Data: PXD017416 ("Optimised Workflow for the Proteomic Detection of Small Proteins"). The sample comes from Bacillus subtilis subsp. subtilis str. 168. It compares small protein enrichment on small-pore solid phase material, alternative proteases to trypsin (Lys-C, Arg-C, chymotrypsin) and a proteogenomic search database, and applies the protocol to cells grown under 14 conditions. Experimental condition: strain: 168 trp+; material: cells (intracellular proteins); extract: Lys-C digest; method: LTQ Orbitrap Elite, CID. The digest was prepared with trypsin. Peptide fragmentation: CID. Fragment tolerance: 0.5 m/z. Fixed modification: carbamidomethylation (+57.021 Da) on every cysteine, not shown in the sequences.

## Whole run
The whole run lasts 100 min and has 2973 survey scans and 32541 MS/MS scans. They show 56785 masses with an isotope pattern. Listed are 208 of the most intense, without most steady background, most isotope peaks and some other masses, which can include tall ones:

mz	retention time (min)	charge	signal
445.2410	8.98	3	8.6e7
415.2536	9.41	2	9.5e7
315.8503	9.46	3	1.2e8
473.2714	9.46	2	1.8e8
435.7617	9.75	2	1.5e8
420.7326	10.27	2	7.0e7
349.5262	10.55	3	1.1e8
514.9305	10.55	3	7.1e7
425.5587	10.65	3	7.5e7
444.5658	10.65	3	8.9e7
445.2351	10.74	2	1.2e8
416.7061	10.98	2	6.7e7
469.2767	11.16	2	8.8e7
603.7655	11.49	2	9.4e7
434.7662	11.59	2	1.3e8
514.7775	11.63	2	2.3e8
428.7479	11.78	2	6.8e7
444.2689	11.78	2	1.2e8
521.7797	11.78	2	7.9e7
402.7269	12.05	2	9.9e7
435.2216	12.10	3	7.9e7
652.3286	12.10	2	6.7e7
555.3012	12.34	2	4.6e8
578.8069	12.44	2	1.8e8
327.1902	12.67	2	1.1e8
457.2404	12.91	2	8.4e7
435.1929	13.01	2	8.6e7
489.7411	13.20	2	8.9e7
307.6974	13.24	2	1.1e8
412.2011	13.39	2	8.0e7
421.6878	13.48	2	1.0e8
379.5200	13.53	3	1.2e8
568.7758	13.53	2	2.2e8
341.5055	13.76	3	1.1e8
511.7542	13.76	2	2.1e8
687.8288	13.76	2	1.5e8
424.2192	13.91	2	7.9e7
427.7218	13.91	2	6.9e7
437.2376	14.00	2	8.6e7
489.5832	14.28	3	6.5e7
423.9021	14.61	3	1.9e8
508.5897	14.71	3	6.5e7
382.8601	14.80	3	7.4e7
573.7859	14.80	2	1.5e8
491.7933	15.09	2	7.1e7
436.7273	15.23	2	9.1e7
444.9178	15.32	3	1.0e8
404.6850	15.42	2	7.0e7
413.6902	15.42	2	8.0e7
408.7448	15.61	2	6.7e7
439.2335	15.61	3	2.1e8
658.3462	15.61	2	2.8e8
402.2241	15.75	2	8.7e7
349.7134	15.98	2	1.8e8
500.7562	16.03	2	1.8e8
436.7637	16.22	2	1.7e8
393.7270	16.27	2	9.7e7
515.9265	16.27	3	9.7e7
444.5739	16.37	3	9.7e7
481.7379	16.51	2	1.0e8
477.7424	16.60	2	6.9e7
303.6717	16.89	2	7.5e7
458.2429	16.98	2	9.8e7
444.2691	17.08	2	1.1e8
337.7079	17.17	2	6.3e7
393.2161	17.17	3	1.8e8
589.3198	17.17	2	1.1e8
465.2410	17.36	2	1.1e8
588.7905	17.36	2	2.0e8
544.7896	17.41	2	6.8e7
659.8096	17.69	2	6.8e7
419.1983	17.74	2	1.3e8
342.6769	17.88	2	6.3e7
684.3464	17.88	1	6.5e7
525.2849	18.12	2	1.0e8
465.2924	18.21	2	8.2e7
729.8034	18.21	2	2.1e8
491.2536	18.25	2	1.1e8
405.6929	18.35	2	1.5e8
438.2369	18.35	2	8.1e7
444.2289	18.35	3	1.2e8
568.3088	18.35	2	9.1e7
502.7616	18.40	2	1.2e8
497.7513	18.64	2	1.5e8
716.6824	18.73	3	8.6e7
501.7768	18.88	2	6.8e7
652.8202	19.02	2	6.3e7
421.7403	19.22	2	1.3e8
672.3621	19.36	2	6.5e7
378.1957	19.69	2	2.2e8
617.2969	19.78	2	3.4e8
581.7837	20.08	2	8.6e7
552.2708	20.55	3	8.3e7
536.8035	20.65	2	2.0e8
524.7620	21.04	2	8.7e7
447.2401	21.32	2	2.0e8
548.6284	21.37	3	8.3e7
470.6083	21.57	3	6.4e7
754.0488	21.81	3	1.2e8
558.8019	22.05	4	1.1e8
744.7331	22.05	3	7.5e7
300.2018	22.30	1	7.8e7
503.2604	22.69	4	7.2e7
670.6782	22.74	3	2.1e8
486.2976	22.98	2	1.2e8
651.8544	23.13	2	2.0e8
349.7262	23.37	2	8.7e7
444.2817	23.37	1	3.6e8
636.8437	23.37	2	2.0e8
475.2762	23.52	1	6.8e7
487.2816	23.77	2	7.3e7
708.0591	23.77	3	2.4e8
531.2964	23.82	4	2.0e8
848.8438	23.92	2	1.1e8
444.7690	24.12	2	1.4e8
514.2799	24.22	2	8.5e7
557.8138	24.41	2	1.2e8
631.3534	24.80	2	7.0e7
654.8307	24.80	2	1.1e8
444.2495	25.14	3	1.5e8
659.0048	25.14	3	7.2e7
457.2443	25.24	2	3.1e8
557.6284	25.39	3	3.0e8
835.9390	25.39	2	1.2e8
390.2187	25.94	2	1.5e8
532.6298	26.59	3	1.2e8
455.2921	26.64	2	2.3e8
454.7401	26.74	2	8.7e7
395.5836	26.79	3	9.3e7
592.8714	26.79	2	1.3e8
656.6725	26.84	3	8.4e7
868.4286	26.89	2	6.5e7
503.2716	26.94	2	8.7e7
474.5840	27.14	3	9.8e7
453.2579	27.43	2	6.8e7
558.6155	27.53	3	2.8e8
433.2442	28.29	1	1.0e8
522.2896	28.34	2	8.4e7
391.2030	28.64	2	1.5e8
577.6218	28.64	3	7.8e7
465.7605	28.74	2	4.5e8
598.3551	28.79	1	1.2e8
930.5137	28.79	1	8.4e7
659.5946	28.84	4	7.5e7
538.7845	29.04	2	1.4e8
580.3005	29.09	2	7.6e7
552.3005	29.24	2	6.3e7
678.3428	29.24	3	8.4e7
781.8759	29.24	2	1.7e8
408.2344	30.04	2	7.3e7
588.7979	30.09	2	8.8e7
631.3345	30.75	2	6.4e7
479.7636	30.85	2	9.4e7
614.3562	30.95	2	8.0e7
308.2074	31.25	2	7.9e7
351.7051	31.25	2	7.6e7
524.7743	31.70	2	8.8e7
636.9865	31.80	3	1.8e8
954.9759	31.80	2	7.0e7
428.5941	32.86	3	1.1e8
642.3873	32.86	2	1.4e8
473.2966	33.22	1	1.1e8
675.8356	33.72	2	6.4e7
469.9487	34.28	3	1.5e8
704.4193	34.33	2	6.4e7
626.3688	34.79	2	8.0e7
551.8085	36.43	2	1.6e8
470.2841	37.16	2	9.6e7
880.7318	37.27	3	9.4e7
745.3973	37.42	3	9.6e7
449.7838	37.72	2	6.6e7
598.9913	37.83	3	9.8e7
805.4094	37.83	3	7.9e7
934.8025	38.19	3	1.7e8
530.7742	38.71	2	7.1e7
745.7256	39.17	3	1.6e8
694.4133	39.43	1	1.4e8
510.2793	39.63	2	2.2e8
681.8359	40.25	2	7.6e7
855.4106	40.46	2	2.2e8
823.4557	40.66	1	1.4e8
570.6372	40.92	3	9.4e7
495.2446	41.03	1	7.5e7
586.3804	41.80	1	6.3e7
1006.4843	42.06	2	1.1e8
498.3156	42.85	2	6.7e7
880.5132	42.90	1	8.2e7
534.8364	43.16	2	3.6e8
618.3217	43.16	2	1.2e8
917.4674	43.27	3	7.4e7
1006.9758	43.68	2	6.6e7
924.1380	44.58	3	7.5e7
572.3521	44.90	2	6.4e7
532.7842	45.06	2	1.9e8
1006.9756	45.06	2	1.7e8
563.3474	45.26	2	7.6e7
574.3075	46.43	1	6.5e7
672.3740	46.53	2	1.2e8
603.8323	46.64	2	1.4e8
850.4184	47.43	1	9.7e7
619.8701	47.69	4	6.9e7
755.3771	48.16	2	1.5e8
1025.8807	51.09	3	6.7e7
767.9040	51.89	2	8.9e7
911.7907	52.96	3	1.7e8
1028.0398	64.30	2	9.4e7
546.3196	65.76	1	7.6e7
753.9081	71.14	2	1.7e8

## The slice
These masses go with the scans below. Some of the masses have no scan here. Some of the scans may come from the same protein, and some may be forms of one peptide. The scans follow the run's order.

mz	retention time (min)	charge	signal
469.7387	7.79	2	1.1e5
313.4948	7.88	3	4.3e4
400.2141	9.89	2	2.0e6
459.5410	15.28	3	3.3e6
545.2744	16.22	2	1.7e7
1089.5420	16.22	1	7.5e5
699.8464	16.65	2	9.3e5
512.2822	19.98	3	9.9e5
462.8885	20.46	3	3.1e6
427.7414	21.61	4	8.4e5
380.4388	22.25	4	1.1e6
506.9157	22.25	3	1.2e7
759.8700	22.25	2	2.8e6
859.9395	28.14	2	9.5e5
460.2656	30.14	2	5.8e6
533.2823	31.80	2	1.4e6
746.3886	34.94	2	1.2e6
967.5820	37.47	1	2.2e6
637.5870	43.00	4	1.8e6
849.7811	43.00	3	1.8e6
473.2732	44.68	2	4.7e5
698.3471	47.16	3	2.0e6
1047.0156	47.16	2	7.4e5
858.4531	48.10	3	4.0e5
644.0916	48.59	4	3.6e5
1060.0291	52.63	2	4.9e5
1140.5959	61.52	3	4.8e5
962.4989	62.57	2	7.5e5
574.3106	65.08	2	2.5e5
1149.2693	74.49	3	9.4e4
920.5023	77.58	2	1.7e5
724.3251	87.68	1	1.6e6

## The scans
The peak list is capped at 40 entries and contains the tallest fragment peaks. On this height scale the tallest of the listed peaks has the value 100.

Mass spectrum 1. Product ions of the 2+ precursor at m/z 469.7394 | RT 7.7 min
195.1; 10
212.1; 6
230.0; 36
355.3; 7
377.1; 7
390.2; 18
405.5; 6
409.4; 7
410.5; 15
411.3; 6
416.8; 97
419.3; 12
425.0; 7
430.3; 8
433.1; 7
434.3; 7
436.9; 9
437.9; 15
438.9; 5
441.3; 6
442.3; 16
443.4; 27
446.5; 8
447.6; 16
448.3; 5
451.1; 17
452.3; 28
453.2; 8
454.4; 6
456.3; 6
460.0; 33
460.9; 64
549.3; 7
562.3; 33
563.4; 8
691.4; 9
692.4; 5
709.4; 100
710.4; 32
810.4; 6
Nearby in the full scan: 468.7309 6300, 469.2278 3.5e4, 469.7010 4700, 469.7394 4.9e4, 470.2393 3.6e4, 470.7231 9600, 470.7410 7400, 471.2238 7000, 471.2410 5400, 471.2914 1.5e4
Ions assigned: 390.2: y3, 562.3: y5, 709.4: y6, 355.3: y6++, 419.3: y7++, 230.0: b2, 377.1: b3, 434.3: b4, 549.3: b5, 691.4: y6-H2O, 212.1: b2-H2O, 460.9: precursor-H2O++, 563.4: y5 isotope, 710.4: y6 isotope
Peptide matches:
1. TQFGDRSK: 0.98
From: Bifunctional protein GlmU (glmU, P14192)

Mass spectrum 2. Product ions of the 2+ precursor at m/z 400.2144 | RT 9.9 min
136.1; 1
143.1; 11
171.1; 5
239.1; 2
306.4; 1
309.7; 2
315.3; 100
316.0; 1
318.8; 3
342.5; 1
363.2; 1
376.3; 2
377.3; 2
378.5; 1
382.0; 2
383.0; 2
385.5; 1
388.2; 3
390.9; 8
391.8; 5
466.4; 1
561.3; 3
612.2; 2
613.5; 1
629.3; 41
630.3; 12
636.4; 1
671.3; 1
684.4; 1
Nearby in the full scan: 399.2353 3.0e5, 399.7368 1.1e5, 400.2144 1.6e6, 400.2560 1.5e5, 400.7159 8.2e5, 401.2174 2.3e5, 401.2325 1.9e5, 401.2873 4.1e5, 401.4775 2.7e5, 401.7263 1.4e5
Ions assigned: 239.1: y2, 376.3: y3, 629.3: y5, 315.3: y5++, 171.1: b2, 561.3: b5, 143.1: a2, 390.9: precursor-H2O++, 630.3: y5 isotope
Peptide matches:
1. GIPRHGY: 0.95
From: Aminomethyltransferase (gcvT, P54378)

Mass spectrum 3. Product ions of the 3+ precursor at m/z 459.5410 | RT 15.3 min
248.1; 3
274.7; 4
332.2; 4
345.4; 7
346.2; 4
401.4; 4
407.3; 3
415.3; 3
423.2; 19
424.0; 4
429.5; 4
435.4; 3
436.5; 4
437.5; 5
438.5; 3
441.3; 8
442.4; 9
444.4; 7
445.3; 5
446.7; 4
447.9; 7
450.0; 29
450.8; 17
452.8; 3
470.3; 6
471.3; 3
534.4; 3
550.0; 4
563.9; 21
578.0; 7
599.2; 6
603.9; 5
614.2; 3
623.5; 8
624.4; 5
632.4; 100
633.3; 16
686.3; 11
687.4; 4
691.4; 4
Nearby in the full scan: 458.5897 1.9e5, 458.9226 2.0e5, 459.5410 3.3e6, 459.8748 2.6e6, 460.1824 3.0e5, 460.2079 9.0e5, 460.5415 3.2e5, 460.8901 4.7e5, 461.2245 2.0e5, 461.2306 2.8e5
Ions assigned: 470.3: y3, 599.2: y4, 686.3: y5, 603.9: y9++, 632.4: y10++, 691.4: b6, 687.4: y5 isotope
Peptide matches:
1. IGRFGCSECYK: 0.99
From: Protein-arginine kinase activator protein (mcsA, P37569)

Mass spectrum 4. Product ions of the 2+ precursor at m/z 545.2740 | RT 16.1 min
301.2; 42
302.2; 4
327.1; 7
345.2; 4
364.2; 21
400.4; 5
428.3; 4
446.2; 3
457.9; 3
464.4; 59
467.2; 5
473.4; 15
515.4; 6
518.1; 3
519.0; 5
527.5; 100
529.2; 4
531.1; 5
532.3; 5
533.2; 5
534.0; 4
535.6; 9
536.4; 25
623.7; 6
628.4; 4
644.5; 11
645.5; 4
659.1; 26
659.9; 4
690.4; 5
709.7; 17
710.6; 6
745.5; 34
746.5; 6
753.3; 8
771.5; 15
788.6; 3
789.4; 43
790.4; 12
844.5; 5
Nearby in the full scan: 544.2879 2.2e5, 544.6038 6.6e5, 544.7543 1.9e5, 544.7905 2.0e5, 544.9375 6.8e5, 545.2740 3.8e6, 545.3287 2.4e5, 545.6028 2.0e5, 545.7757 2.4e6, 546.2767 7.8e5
Ions assigned: 301.2: y3, 400.4: y4, 515.4: y5, 644.5: y6, 745.5: y7, 844.5: y8, 473.4: y9++, 345.2: b4, 446.2: b5, 690.4: b7, 789.4: b8, 464.4: y9-H2O++, 428.3: b5-H2O, 771.5: b8-H2O, 536.4: precursor-H2O++, 645.5: y6 isotope, 746.5: y7 isotope, 790.4: b8 isotope
Peptide matches:
1. GSTVTEDVPGK: 0.99
From: Bifunctional protein GlmU (glmU, P14192)

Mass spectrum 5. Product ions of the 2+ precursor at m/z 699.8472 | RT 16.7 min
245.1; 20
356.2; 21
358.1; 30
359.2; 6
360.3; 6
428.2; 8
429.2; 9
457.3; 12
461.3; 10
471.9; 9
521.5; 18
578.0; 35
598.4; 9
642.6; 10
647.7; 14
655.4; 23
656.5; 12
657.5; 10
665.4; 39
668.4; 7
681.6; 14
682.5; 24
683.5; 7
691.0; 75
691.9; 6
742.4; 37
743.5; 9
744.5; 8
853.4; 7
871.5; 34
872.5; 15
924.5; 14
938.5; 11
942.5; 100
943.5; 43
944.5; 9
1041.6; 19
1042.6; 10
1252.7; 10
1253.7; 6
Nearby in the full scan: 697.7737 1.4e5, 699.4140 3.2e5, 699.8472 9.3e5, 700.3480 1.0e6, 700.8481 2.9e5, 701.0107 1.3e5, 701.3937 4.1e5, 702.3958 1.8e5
Ions assigned: 360.3: y3, 461.3: y4, 598.4: y5, 655.4: y6, 742.4: y7, 871.5: y8, 942.5: y9, 471.9: y9++, 1041.6: y10, 521.5: y10++, 578.0: y11++, 642.6: y12++, 245.1: b2, 358.1: b3, 457.3: b4, 938.5: b9, 1252.7: b12, 853.4: y8-H2O, 924.5: y9-H2O, 429.2: a4, 691.0: precursor-H2O++, 359.2: b3 isotope, 656.5: y6 isotope, 743.5: y7 isotope, 872.5: y8 isotope, 943.5: y9 isotope, 1042.6: y10 isotope, 1253.7: b12 isotope
Peptide matches:
1. DELVAESGHTNVK: 0.99
From: Quinolinate synthase (nadA, Q9KWZ1)

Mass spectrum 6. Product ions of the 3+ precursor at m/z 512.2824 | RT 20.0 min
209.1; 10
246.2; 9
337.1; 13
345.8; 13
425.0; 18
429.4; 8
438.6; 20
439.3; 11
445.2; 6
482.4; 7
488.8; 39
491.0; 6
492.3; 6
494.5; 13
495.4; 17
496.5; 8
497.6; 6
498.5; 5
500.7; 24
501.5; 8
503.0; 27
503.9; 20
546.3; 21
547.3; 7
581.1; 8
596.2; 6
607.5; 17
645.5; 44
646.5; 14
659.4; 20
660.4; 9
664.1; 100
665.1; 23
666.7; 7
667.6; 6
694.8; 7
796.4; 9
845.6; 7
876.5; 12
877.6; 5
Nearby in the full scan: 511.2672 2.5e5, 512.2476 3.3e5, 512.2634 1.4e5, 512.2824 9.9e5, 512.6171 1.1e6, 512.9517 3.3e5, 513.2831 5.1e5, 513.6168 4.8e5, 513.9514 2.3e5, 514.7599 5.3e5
Ions assigned: 246.2: y2, 546.3: y5, 659.4: y6, 845.6: y8, 607.5: y11++, 664.1: y12++, 488.8: y13+++, 209.1: b2, 345.8: b6++, 876.5: b8, 438.6: b8++, 495.4: b9++, 581.1: b11++, 645.5: b12++, 694.8: b13++, 547.3: y5 isotope, 660.4: y6 isotope, 877.6: b8 isotope
Peptide matches:
1. AHIRPDSVIGNEVK: 0.99
From: Bifunctional protein GlmU (glmU, P14192)

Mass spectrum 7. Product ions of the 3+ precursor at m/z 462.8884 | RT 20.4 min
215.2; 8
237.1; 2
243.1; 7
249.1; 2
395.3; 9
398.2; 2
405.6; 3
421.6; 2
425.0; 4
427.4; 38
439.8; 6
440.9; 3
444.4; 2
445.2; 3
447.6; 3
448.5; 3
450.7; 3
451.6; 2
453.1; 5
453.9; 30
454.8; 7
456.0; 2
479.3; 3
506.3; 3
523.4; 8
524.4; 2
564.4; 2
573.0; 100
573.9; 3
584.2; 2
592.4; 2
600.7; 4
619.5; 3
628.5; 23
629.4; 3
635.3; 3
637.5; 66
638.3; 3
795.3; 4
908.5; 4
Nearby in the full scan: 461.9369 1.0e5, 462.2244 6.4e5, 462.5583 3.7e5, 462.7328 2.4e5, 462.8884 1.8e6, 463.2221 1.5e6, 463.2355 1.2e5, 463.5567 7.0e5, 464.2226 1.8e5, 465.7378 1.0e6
Ions assigned: 506.3: y4, 635.3: y5, 795.3: y6, 398.2: y6++, 908.5: y7, 523.4: y8++, 573.0: y9++, 637.5: y10++, 243.1: b2, 479.3: b4, 592.4: b5, 628.5: y10-H2O++, 215.2: a2
Peptide matches:
1. IEVHICEQCAK: 0.99
From: Protein-arginine kinase activator protein (mcsA, P37569)

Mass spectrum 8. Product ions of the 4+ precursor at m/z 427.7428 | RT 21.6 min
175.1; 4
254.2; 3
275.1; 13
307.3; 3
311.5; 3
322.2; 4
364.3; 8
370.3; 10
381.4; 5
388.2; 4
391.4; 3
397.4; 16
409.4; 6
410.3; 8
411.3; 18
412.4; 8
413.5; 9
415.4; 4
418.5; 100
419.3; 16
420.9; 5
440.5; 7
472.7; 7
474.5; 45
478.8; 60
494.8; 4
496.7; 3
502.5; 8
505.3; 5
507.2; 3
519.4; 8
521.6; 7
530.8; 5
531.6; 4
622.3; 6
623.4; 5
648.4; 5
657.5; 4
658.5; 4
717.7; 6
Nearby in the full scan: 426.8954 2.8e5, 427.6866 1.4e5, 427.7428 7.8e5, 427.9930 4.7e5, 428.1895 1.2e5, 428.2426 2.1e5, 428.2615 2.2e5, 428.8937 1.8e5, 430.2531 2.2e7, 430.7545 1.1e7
Ions assigned: 275.1: y3, 519.4: y5, 648.4: y6, 381.4: y7++, 474.5: b8++, 717.7: b12++, 478.8: b12+++, 502.5: b13+++
Peptide matches:
1. RIGITRLHLEEDAGK: 0.98
From: Aspartyl/glutamyl-tRNA(Asn/Gln) amidotransferase subunit B (gatB, O30509)

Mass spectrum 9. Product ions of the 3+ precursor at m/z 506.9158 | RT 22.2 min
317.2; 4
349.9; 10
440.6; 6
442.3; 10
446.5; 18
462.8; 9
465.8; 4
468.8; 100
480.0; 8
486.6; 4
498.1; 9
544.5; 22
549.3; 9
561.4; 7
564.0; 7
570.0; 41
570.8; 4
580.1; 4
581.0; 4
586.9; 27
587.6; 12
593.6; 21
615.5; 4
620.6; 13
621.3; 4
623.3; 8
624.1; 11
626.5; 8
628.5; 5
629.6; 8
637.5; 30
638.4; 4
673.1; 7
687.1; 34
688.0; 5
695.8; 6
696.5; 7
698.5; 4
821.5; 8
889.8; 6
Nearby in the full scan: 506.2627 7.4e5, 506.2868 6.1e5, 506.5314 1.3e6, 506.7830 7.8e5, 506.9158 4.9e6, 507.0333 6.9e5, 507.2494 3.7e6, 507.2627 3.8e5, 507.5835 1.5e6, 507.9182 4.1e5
Ions assigned: 561.4: y4, 698.5: y5, 349.9: y5++, 468.8: y11+++, 821.5: b7, 480.0: b8++, 544.5: b9++, 637.5: b10++, 687.1: b11++
Peptide matches:
1. DLRYSGEHEWVK: 0.99
From: Glycine cleavage system H protein (gcvH, O32174)

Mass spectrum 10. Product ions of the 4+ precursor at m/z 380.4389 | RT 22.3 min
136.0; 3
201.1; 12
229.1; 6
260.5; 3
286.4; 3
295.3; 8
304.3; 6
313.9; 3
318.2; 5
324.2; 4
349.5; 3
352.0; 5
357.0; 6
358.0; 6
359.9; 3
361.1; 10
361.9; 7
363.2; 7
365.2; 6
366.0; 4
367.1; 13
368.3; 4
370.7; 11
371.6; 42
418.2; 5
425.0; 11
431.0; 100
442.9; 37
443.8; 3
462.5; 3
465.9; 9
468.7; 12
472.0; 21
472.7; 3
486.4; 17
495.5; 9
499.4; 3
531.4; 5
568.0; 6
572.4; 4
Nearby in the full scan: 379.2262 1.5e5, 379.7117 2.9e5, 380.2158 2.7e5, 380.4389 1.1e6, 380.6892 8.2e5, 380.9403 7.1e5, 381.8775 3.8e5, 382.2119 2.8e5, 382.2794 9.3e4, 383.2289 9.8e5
Ions assigned: 442.9: y7++, 486.4: y8++, 568.0: y9++, 431.0: y10+++, 468.7: y11+++, 229.1: b2, 367.1: b3-H2O, 201.1: a2, 136.0: imm Y
Peptide matches:
1. DLRYSGEHEWVK: 0.98
From: Glycine cleavage system H protein (gcvH, O32174)

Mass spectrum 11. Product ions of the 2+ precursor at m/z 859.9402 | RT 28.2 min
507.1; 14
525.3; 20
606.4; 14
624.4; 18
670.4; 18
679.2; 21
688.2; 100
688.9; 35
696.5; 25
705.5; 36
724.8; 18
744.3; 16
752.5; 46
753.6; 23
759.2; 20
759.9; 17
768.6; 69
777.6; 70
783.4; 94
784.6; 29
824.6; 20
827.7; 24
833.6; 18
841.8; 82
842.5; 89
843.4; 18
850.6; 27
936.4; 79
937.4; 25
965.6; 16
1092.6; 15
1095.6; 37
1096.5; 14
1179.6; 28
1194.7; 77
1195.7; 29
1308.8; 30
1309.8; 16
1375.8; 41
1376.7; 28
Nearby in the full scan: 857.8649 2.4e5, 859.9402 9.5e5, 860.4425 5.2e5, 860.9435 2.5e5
Ions assigned: 525.3: y5, 624.4: y6, 752.5: y7, 936.4: y9, 1092.6: y10, 1179.6: y11, 1375.8: y13, 688.2: y13++, 783.4: b7, 1095.6: b10, 1194.7: b11, 1308.8: b12, 705.5: b13++, 777.6: b15++, 606.4: y6-H2O, 753.6: y7 isotope, 784.6: b7 isotope, 937.4: y9 isotope, 1096.5: b10 isotope, 1195.7: b11 isotope, 1309.8: b12 isotope, 1376.7: y13 isotope
Peptide matches:
1. LTEPVSRPSQVNTGSF: 0.99
From: Spore germination protein GerM (gerM, P39072)

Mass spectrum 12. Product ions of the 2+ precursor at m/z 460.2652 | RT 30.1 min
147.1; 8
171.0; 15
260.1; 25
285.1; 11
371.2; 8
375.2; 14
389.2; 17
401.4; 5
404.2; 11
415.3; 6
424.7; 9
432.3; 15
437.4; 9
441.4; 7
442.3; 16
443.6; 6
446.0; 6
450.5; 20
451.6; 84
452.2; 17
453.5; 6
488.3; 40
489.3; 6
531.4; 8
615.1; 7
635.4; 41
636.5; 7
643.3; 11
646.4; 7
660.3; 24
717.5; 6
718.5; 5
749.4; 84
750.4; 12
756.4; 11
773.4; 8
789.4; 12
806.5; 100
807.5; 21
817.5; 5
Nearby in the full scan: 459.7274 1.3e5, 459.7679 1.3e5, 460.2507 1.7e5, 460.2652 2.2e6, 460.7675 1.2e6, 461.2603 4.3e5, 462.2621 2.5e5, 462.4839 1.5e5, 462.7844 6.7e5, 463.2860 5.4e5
Ions assigned: 147.1: y1, 260.1: y2, 389.2: y3, 488.3: y4, 635.4: y5, 749.4: y6, 375.2: y6++, 806.5: y7, 171.0: b2, 285.1: b3, 432.3: b4, 531.4: b5, 660.3: b6, 773.4: b7, 371.2: y3-H2O, 789.4: y7-NH3, 415.3: b4-NH3, 643.3: b6-NH3, 756.4: b7-NH3, 451.6: precursor-H2O++, 489.3: y4 isotope, 636.5: y5 isotope, 750.4: y6 isotope, 807.5: y7 isotope
Peptide matches:
1. IGNFVEIK: 0.99
From: Bifunctional protein GlmU (glmU, P14192)

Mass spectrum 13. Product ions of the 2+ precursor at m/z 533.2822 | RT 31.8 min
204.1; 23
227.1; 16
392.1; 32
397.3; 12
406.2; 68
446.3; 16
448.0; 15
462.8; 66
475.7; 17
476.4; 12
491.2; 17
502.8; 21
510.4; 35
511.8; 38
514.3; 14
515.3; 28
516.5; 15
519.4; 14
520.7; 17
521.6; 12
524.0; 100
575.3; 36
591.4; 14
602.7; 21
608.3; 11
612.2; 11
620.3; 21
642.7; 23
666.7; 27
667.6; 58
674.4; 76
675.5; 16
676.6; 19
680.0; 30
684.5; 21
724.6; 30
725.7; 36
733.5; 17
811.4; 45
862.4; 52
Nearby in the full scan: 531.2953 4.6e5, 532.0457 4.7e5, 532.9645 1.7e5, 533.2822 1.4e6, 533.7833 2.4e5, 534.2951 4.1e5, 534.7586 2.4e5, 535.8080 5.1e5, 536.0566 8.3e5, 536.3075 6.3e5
Ions assigned: 204.1: y2, 446.3: y4, 575.3: y5, 674.4: y6, 811.4: y7, 406.2: y7++, 462.8: y8++, 392.1: b3, 491.2: b4, 620.3: b5, 733.5: b6, 862.4: b7, 227.1: a2, 524.0: precursor-H2O++, 675.5: y6 isotope
Peptide matches:
1. (+26.02)-DLHVEIEGK: 0.80
2. none of these: 0.20
From: Vegetative protein 296 (sufC, P80866), if the peptide is right

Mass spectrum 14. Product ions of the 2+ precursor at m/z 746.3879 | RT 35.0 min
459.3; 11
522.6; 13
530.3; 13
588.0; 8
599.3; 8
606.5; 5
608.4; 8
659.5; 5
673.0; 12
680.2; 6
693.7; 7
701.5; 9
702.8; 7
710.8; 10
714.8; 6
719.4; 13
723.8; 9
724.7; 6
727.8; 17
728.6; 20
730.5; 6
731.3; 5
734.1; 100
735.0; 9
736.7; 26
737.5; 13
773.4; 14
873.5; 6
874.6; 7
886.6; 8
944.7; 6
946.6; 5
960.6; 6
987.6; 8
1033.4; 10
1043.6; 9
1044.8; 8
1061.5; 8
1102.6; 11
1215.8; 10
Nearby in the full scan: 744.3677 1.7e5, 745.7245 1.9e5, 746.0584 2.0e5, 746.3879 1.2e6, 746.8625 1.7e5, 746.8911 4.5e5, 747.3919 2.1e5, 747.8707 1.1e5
Ions assigned: 459.3: y5, 530.3: y6, 659.5: y7, 773.4: y8, 886.6: y9, 987.6: y10, 1102.6: y11, 1215.8: y12, 608.4: y12++, 606.5: b5, 719.4: b6, 1033.4: b9, 599.3: y12-H2O++, 701.5: b6-H2O, 944.7: b8-H2O
Peptide matches:
1. YIIDTINQ(+0.98)APAGSK: 0.90
2. YIIDTIN(+0.98)QAPAGSK: 0.10
Positional isomers that this scan does not fully resolve.
From: Quinolinate synthase (nadA, Q9KWZ1)

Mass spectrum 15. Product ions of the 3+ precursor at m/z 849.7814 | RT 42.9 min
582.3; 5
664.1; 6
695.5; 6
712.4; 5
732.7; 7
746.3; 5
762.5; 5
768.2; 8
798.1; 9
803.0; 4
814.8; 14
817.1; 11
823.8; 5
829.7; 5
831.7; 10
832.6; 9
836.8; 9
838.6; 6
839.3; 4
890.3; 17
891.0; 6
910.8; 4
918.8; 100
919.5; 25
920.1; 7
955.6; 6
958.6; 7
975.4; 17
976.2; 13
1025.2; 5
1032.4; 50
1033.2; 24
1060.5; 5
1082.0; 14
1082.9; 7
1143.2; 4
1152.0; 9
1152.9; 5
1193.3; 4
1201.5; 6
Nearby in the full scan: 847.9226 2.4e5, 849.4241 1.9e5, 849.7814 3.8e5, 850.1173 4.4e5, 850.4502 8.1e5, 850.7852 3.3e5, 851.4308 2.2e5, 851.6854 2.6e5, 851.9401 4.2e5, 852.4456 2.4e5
Ions assigned: 664.1: y12++, 890.3: y16++, 918.8: y17++, 975.4: y18++, 1032.4: y19++, 1082.0: y20++, 798.1: y22+++, 817.1: y23+++, 712.4: b7, 1152.0: b22++, 582.3: b6-NH3
Peptide matches:
1. VGNDVNIGPFAHIRPDSVIGNEVK: 0.90
From: Bifunctional protein GlmU (glmU, P14192)

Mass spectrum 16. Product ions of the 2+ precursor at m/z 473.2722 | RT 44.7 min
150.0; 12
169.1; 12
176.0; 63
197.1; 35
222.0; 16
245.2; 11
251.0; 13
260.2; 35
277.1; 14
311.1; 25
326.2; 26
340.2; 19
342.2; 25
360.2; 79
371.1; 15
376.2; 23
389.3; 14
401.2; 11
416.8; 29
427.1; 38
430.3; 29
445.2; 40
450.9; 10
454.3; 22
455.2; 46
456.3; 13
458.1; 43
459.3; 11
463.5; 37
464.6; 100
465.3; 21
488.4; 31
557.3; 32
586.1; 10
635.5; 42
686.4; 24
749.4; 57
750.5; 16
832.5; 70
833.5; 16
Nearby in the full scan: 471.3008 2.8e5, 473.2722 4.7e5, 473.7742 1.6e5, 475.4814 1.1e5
Ions assigned: no ion series assigned
Peptide matches: not identified

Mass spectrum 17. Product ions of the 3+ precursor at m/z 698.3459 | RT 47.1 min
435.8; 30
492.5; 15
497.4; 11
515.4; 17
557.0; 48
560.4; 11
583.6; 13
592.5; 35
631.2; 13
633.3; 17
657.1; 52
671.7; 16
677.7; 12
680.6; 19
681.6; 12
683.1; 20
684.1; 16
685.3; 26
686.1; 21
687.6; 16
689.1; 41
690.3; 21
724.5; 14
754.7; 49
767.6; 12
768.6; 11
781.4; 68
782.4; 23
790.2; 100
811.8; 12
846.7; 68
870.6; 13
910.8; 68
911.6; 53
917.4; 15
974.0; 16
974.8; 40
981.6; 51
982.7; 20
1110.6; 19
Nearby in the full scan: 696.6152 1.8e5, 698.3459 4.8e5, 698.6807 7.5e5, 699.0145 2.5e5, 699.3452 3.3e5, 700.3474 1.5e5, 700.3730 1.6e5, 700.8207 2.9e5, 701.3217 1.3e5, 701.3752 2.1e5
Ions assigned: 724.5: y5, 781.4: y6, 981.6: y8, 1110.6: y9, 754.7: y12++, 790.2: y13++, 846.7: y14++, 910.8: y15++, 515.4: b6, 870.6: b9, 435.8: b9++, 492.5: b10++, 557.0: b11++, 592.5: b12++, 657.1: b13++, 917.4: b17++, 974.0: b18++, 497.4: b6-H2O, 583.6: b12-H2O++, 782.4: y6 isotope, 982.7: y8 isotope
Peptide matches:
1. SGGAELAQRLEAEGYDWIK: 0.99
From: Vegetative protein 296 (sufC, P80866)

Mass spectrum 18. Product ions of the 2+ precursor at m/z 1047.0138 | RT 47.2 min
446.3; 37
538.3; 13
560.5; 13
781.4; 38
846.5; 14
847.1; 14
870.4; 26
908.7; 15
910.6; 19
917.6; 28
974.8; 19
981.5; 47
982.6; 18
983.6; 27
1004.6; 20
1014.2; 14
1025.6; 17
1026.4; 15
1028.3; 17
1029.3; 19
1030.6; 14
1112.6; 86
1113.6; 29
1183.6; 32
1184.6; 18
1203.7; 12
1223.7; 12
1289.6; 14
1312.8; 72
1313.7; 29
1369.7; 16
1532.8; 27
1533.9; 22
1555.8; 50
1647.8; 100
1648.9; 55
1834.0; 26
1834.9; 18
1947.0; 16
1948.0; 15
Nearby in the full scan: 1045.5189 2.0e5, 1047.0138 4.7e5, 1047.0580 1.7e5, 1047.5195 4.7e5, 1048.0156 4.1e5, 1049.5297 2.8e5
Same neutral mass as scan 17, in a different charge state and at about the same time. Recurring here: scan 17's b9, b17++, y6, y8 and y14++.
Ions assigned: 446.3: y3, 781.4: y6, 910.6: y7, 981.5: y8, 1223.7: y10, 846.5: y14++, 870.4: b9, 983.6: b10, 1112.6: b11, 1183.6: b12, 1312.8: b13, 1369.7: b14, 1532.8: b15, 1647.8: b16, 1834.0: b17, 917.6: b17++, 1947.0: b18, 982.6: y8 isotope, 1113.6: b11 isotope, 1184.6: b12 isotope, 1313.7: b13 isotope, 1533.9: b15 isotope, 1648.9: b16 isotope, 1834.9: b17 isotope, 1948.0: b18 isotope
Peptide matches:
1. SGGAELAQRLEAEGYDWIK: 0.99
From: Vegetative protein 296 (sufC, P80866)

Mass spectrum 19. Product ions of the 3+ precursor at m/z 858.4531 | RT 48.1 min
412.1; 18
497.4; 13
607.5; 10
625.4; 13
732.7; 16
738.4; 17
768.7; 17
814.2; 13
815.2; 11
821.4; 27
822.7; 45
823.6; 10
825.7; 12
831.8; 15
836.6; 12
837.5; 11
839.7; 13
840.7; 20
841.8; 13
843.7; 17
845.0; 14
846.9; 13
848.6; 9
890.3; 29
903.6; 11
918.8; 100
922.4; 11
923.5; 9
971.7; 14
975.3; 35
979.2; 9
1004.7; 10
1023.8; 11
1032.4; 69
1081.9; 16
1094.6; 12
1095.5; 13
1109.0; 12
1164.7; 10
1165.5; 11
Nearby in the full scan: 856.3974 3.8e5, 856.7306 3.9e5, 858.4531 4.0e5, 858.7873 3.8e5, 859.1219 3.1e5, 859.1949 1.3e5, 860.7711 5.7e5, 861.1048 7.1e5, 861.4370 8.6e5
Ions assigned: 732.7: y13++, 890.3: y16++, 918.8: y17++, 975.3: y18++, 1032.4: y19++, 1081.9: y20++, 412.1: b4, 625.4: b6, 738.4: b7, 1164.7: b22++
Peptide matches:
1. (+26.02)-VGNDVNIGPFAHIRPDSVIGNEVK: 0.35
2. none of these: 0.65
From: Bifunctional protein GlmU (glmU, P14192), if the peptide is right

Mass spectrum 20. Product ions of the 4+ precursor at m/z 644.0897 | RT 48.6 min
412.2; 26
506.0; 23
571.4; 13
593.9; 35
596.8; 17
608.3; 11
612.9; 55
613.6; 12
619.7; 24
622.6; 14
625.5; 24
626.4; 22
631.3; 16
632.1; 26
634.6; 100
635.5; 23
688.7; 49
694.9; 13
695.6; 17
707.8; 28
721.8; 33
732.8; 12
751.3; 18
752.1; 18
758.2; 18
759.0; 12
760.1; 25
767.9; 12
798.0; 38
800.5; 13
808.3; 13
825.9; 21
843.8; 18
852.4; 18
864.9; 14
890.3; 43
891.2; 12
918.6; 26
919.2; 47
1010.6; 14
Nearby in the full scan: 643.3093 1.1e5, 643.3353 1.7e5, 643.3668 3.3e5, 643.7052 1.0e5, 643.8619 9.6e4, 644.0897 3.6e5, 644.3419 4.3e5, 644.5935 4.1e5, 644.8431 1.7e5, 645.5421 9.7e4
Relative to scan 15, the neutral mass is about 26.01 Da heavier. The peaks in common include that scan's y16++, y17++ and y22+++.
Ions assigned: 732.8: y13++, 767.9: y14++, 890.3: y16++, 593.9: y16+++, 918.6: y17++, 612.9: y17+++, 688.7: y19+++, 721.8: y20+++, 798.0: y22+++, 412.2: b4, 625.5: b6, 864.9: b16++, 608.3: b6-NH3
Peptide matches:
1. (+26.02)-VGNDVNIGPFAHIRPDSVIGNEVK: 0.75
2. none of these: 0.25
From: Bifunctional protein GlmU (glmU, P14192), if the peptide is right

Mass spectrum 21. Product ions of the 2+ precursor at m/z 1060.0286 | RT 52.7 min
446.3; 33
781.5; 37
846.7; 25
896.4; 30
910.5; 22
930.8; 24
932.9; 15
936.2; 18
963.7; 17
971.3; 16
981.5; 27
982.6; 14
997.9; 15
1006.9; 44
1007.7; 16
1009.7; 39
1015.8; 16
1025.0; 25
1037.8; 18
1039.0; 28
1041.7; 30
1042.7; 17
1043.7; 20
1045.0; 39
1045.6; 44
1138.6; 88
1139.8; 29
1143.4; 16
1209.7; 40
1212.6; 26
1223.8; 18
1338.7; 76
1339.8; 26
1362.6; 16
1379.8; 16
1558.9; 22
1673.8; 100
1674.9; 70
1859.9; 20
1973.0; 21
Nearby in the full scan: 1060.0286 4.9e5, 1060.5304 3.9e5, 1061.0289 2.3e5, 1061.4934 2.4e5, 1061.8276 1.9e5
Compared with scan 17, this peptide measures about 26.03 Da heavier. The peaks in common include scan 17's y6, y8 and y14++. Moved by the same mass, divided by the ion's charge: scan 17's b17++ to 930.8.
Ions assigned: 446.3: y3, 781.5: y6, 910.5: y7, 981.5: y8, 1223.8: y10, 1379.8: y11, 846.7: y14++, 1009.7: b10, 1138.6: b11, 1209.7: b12, 1338.7: b13, 1558.9: b15, 1673.8: b16, 1859.9: b17, 930.8: b17++, 1973.0: b18, 982.6: y8 isotope, 1139.8: b11 isotope, 1339.8: b13 isotope, 1674.9: b16 isotope
Peptide matches:
1. (+26.02)-SGGAELAQRLEAEGYDWIK: 0.75
2. none of these: 0.25
From: Vegetative protein 296 (sufC, P80866), if the peptide is right

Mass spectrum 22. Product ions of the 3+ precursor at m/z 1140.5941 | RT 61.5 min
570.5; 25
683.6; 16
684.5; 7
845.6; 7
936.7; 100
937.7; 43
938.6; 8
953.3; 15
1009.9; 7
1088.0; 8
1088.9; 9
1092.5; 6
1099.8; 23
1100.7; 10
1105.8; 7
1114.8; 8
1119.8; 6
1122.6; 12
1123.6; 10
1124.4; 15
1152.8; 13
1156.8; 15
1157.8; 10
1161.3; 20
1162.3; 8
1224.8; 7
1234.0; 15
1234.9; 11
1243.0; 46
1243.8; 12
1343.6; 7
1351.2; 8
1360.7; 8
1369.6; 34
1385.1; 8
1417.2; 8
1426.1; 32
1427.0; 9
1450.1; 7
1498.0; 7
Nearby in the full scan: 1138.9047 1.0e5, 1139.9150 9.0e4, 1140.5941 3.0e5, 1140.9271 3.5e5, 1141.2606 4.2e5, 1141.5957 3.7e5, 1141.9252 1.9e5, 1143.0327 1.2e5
Ions assigned: 570.5: y5, 683.6: y6, 936.7: y9, 1099.8: y10, 1156.8: y11, 1385.1: y13, 1498.0: y14, 1351.2: y26++, 1450.1: y28++, 1161.3: b23++, 1243.0: b24++, 1369.6: b27++, 1426.1: b28++, 953.3: b19-H2O++, 684.5: y6 isotope, 937.7: y9 isotope, 1100.7: y10 isotope, 1157.8: y11 isotope
Peptide matches:
1. IFSSSPTPFGAEANTQTSVIDLGYPGVLPVLNK: 0.90
From: Aspartyl/glutamyl-tRNA(Asn/Gln) amidotransferase subunit B (gatB, O30509)

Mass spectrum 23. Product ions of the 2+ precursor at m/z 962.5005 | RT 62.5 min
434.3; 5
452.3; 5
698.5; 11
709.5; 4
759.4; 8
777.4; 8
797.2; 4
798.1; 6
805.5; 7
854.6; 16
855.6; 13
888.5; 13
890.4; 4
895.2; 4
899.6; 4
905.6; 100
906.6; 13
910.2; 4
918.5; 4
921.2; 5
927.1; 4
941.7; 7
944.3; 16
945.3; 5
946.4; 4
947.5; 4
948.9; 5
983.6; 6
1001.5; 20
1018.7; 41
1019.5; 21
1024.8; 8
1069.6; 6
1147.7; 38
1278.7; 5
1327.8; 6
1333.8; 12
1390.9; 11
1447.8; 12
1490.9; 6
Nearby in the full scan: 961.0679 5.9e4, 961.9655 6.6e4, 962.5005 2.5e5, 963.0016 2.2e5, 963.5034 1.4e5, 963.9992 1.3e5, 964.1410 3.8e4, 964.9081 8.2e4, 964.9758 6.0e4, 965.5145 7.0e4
Ions assigned: 434.3: y4, 709.5: y6, 905.6: y8, 1018.7: y9, 1147.7: y10, 1333.8: y11, 1390.9: y12, 1447.8: y13, 798.1: y14++, 777.4: b7, 1490.9: b13, 759.4: b7-H2O, 888.5: b8-H2O, 1001.5: b9-H2O
Peptide matches:
1. TIDFGGWELPVQFSSIK: 0.99
From: Aminomethyltransferase (gcvT, P54378)

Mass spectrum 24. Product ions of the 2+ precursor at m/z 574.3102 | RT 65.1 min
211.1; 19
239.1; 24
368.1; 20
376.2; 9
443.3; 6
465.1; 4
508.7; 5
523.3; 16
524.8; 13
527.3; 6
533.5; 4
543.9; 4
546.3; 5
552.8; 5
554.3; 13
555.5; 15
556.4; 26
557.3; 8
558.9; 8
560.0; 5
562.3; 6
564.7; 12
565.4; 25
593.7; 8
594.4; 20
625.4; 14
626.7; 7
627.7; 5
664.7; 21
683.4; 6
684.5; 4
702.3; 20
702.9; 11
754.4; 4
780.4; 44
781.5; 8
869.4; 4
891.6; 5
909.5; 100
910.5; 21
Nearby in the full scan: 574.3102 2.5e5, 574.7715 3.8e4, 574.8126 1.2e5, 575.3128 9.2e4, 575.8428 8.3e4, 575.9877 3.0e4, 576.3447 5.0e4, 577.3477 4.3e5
Ions assigned: 376.2: y3, 523.3: y4, 594.4: y5, 780.4: y6, 909.5: y7, 239.1: b2, 368.1: b3, 554.3: b4, 625.4: b5, 891.6: y7-H2O, 754.4: b6-H2O, 211.1: a2, 565.4: precursor-H2O++, 781.5: y6 isotope, 910.5: y7 isotope
Peptide matches:
1. (+26.02)-VLEWAFTQK: 0.75
2. none of these: 0.25
From: Quinolinate synthase (nadA, Q9KWZ1), if the peptide is right

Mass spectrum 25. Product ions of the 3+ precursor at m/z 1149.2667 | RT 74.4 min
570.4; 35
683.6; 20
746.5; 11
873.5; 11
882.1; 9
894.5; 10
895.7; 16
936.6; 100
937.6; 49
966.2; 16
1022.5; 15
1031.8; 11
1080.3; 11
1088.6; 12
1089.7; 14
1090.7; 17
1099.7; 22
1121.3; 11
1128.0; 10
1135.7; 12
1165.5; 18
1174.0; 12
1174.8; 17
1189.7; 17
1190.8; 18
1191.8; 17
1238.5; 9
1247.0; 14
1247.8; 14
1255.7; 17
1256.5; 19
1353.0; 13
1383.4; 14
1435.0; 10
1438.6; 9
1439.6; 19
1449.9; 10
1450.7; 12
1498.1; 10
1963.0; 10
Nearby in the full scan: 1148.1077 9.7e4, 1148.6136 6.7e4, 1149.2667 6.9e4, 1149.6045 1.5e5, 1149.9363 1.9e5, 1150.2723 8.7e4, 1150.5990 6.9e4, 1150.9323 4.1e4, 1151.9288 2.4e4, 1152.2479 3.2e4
Ions assigned: 570.4: y5, 683.6: y6, 936.6: y9, 1099.7: y10, 1498.1: y14, 1449.9: y28++, 746.5: b7, 1247.8: b12, 882.1: b17++, 1031.8: b20++, 1174.0: b23++, 1255.7: b24++, 1438.6: b28++, 966.2: b19-H2O++, 1022.5: b20-H2O++, 1080.3: b21-H2O++, 937.6: y9 isotope
Peptide matches:
1. (+26.02)-IFSSSPTPFGAEANTQTSVIDLGYPGVLPVLNK: 0.30
2. none of these: 0.70
From: Aspartyl/glutamyl-tRNA(Asn/Gln) amidotransferase subunit B (gatB, O30509), if the peptide is right

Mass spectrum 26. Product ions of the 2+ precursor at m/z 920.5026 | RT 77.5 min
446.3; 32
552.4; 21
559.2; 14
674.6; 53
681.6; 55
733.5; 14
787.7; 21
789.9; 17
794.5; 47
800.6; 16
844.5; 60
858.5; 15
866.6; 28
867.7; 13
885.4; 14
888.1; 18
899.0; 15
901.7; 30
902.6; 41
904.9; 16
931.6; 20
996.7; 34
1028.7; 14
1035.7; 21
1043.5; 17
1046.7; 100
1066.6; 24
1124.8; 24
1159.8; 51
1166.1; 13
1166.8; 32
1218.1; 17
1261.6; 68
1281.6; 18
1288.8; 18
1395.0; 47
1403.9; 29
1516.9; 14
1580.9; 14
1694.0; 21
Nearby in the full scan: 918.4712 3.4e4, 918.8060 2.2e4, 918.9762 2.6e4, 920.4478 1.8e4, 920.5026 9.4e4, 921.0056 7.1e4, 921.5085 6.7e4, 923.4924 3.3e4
Ions assigned: 446.3: y4, 559.2: y5, 674.6: y6, 787.7: y7, 844.5: y8, 931.6: y9, 1046.7: y10, 1159.8: y11, 1288.8: y12, 1403.9: y13, 1516.9: y14, 552.4: b5, 681.6: b6, 794.5: b7, 996.7: b9, 1166.8: b11, 1281.6: b12, 1395.0: b13, 1580.9: b15, 1694.0: b16, 1028.7: y10-H2O, 1035.7: b10-H2O
Peptide matches:
1. (+26.02)-IAILDEIDSGLDIDALK: 0.90
From: Vegetative protein 296 (sufC, P80866)

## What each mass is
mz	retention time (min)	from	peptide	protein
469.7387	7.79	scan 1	TQFGDRSK	glmU
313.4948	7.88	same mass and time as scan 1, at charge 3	TQFGDRSK	glmU
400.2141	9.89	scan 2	GIPRHGY	gcvT
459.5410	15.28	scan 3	IGRFGCSECYK	mcsA
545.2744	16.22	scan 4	GSTVTEDVPGK	glmU
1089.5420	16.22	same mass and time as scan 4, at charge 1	GSTVTEDVPGK	glmU
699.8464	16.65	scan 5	DELVAESGHTNVK	nadA
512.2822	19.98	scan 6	AHIRPDSVIGNEVK	glmU
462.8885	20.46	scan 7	IEVHICEQCAK	mcsA
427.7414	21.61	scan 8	RIGITRLHLEEDAGK	gatB
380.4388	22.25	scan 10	DLRYSGEHEWVK	gcvH
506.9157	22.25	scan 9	DLRYSGEHEWVK	gcvH
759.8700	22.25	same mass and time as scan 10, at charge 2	DLRYSGEHEWVK	gcvH
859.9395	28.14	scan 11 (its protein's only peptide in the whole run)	LTEPVSRPSQVNTGSF	gerM (rests on one peptide)
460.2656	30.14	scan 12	IGNFVEIK	glmU
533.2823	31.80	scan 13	(+26.02)-DLHVEIEGK (uncertain)	sufC, if the peptide is right
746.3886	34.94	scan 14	YIIDTINQ(+0.98)APAGSK (site uncertain)	nadA
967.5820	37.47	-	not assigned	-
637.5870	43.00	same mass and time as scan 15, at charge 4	VGNDVNIGPFAHIRPDSVIGNEVK	glmU
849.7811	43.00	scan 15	VGNDVNIGPFAHIRPDSVIGNEVK	glmU
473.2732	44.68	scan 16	not assigned	-
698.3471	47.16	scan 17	SGGAELAQRLEAEGYDWIK	sufC
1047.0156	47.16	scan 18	SGGAELAQRLEAEGYDWIK	sufC
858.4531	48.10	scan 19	(+26.02)-VGNDVNIGPFAHIRPDSVIGNEVK (only a guess)	glmU, if the peptide is right
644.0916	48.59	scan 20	(+26.02)-VGNDVNIGPFAHIRPDSVIGNEVK (uncertain)	glmU, if the peptide is right
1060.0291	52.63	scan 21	(+26.02)-SGGAELAQRLEAEGYDWIK (uncertain)	sufC, if the peptide is right
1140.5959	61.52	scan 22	IFSSSPTPFGAEANTQTSVIDLGYPGVLPVLNK	gatB
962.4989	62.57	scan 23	TIDFGGWELPVQFSSIK	gcvT
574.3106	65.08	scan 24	(+26.02)-VLEWAFTQK (uncertain)	nadA, if the peptide is right
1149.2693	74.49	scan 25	(+26.02)-IFSSSPTPFGAEANTQTSVIDLGYPGVLPVLNK (only a guess)	gatB, if the peptide is right
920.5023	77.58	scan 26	(+26.02)-IAILDEIDSGLDIDALK	sufC
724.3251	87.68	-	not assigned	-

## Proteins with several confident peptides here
- Scans 1, 4, 6, 12 and 15: 5 peptides of Bifunctional protein GlmU (glmU, P14192). These scans cover residues 320-351, 353-360 and 424-434 of its 456 residues. Scans 19 and 20 may belong here too.
- Scans 2 and 23: 2 peptides of Aminomethyltransferase (gcvT, P54378). These scans cover residues 18-34 and 294-300 of its 362 residues.
- Scans 3 and 7: 2 peptides of Protein-arginine kinase activator protein (mcsA, P37569). These scans cover residues 24-34 and 94-104 of its 185 residues.
- Scans 5 and 14: 2 peptides of Quinolinate synthase (nadA, Q9KWZ1). These scans cover residues 210-222 and 275-288 of its 368 residues. Scan 24 may belong here too.
- Scans 8 and 22: 2 peptides of Aspartyl/glutamyl-tRNA(Asn/Gln) amidotransferase subunit B (gatB, O30509). These scans cover residues 21-53 and 115-129 of its 476 residues. Scan 25 may belong here too.
- Scans 17, 18 and 26: 2 peptides of Vegetative protein 296 (sufC, P80866). These scans cover residues 168-184 and 229-247 of its 261 residues. Scans 13 and 21 may belong here too.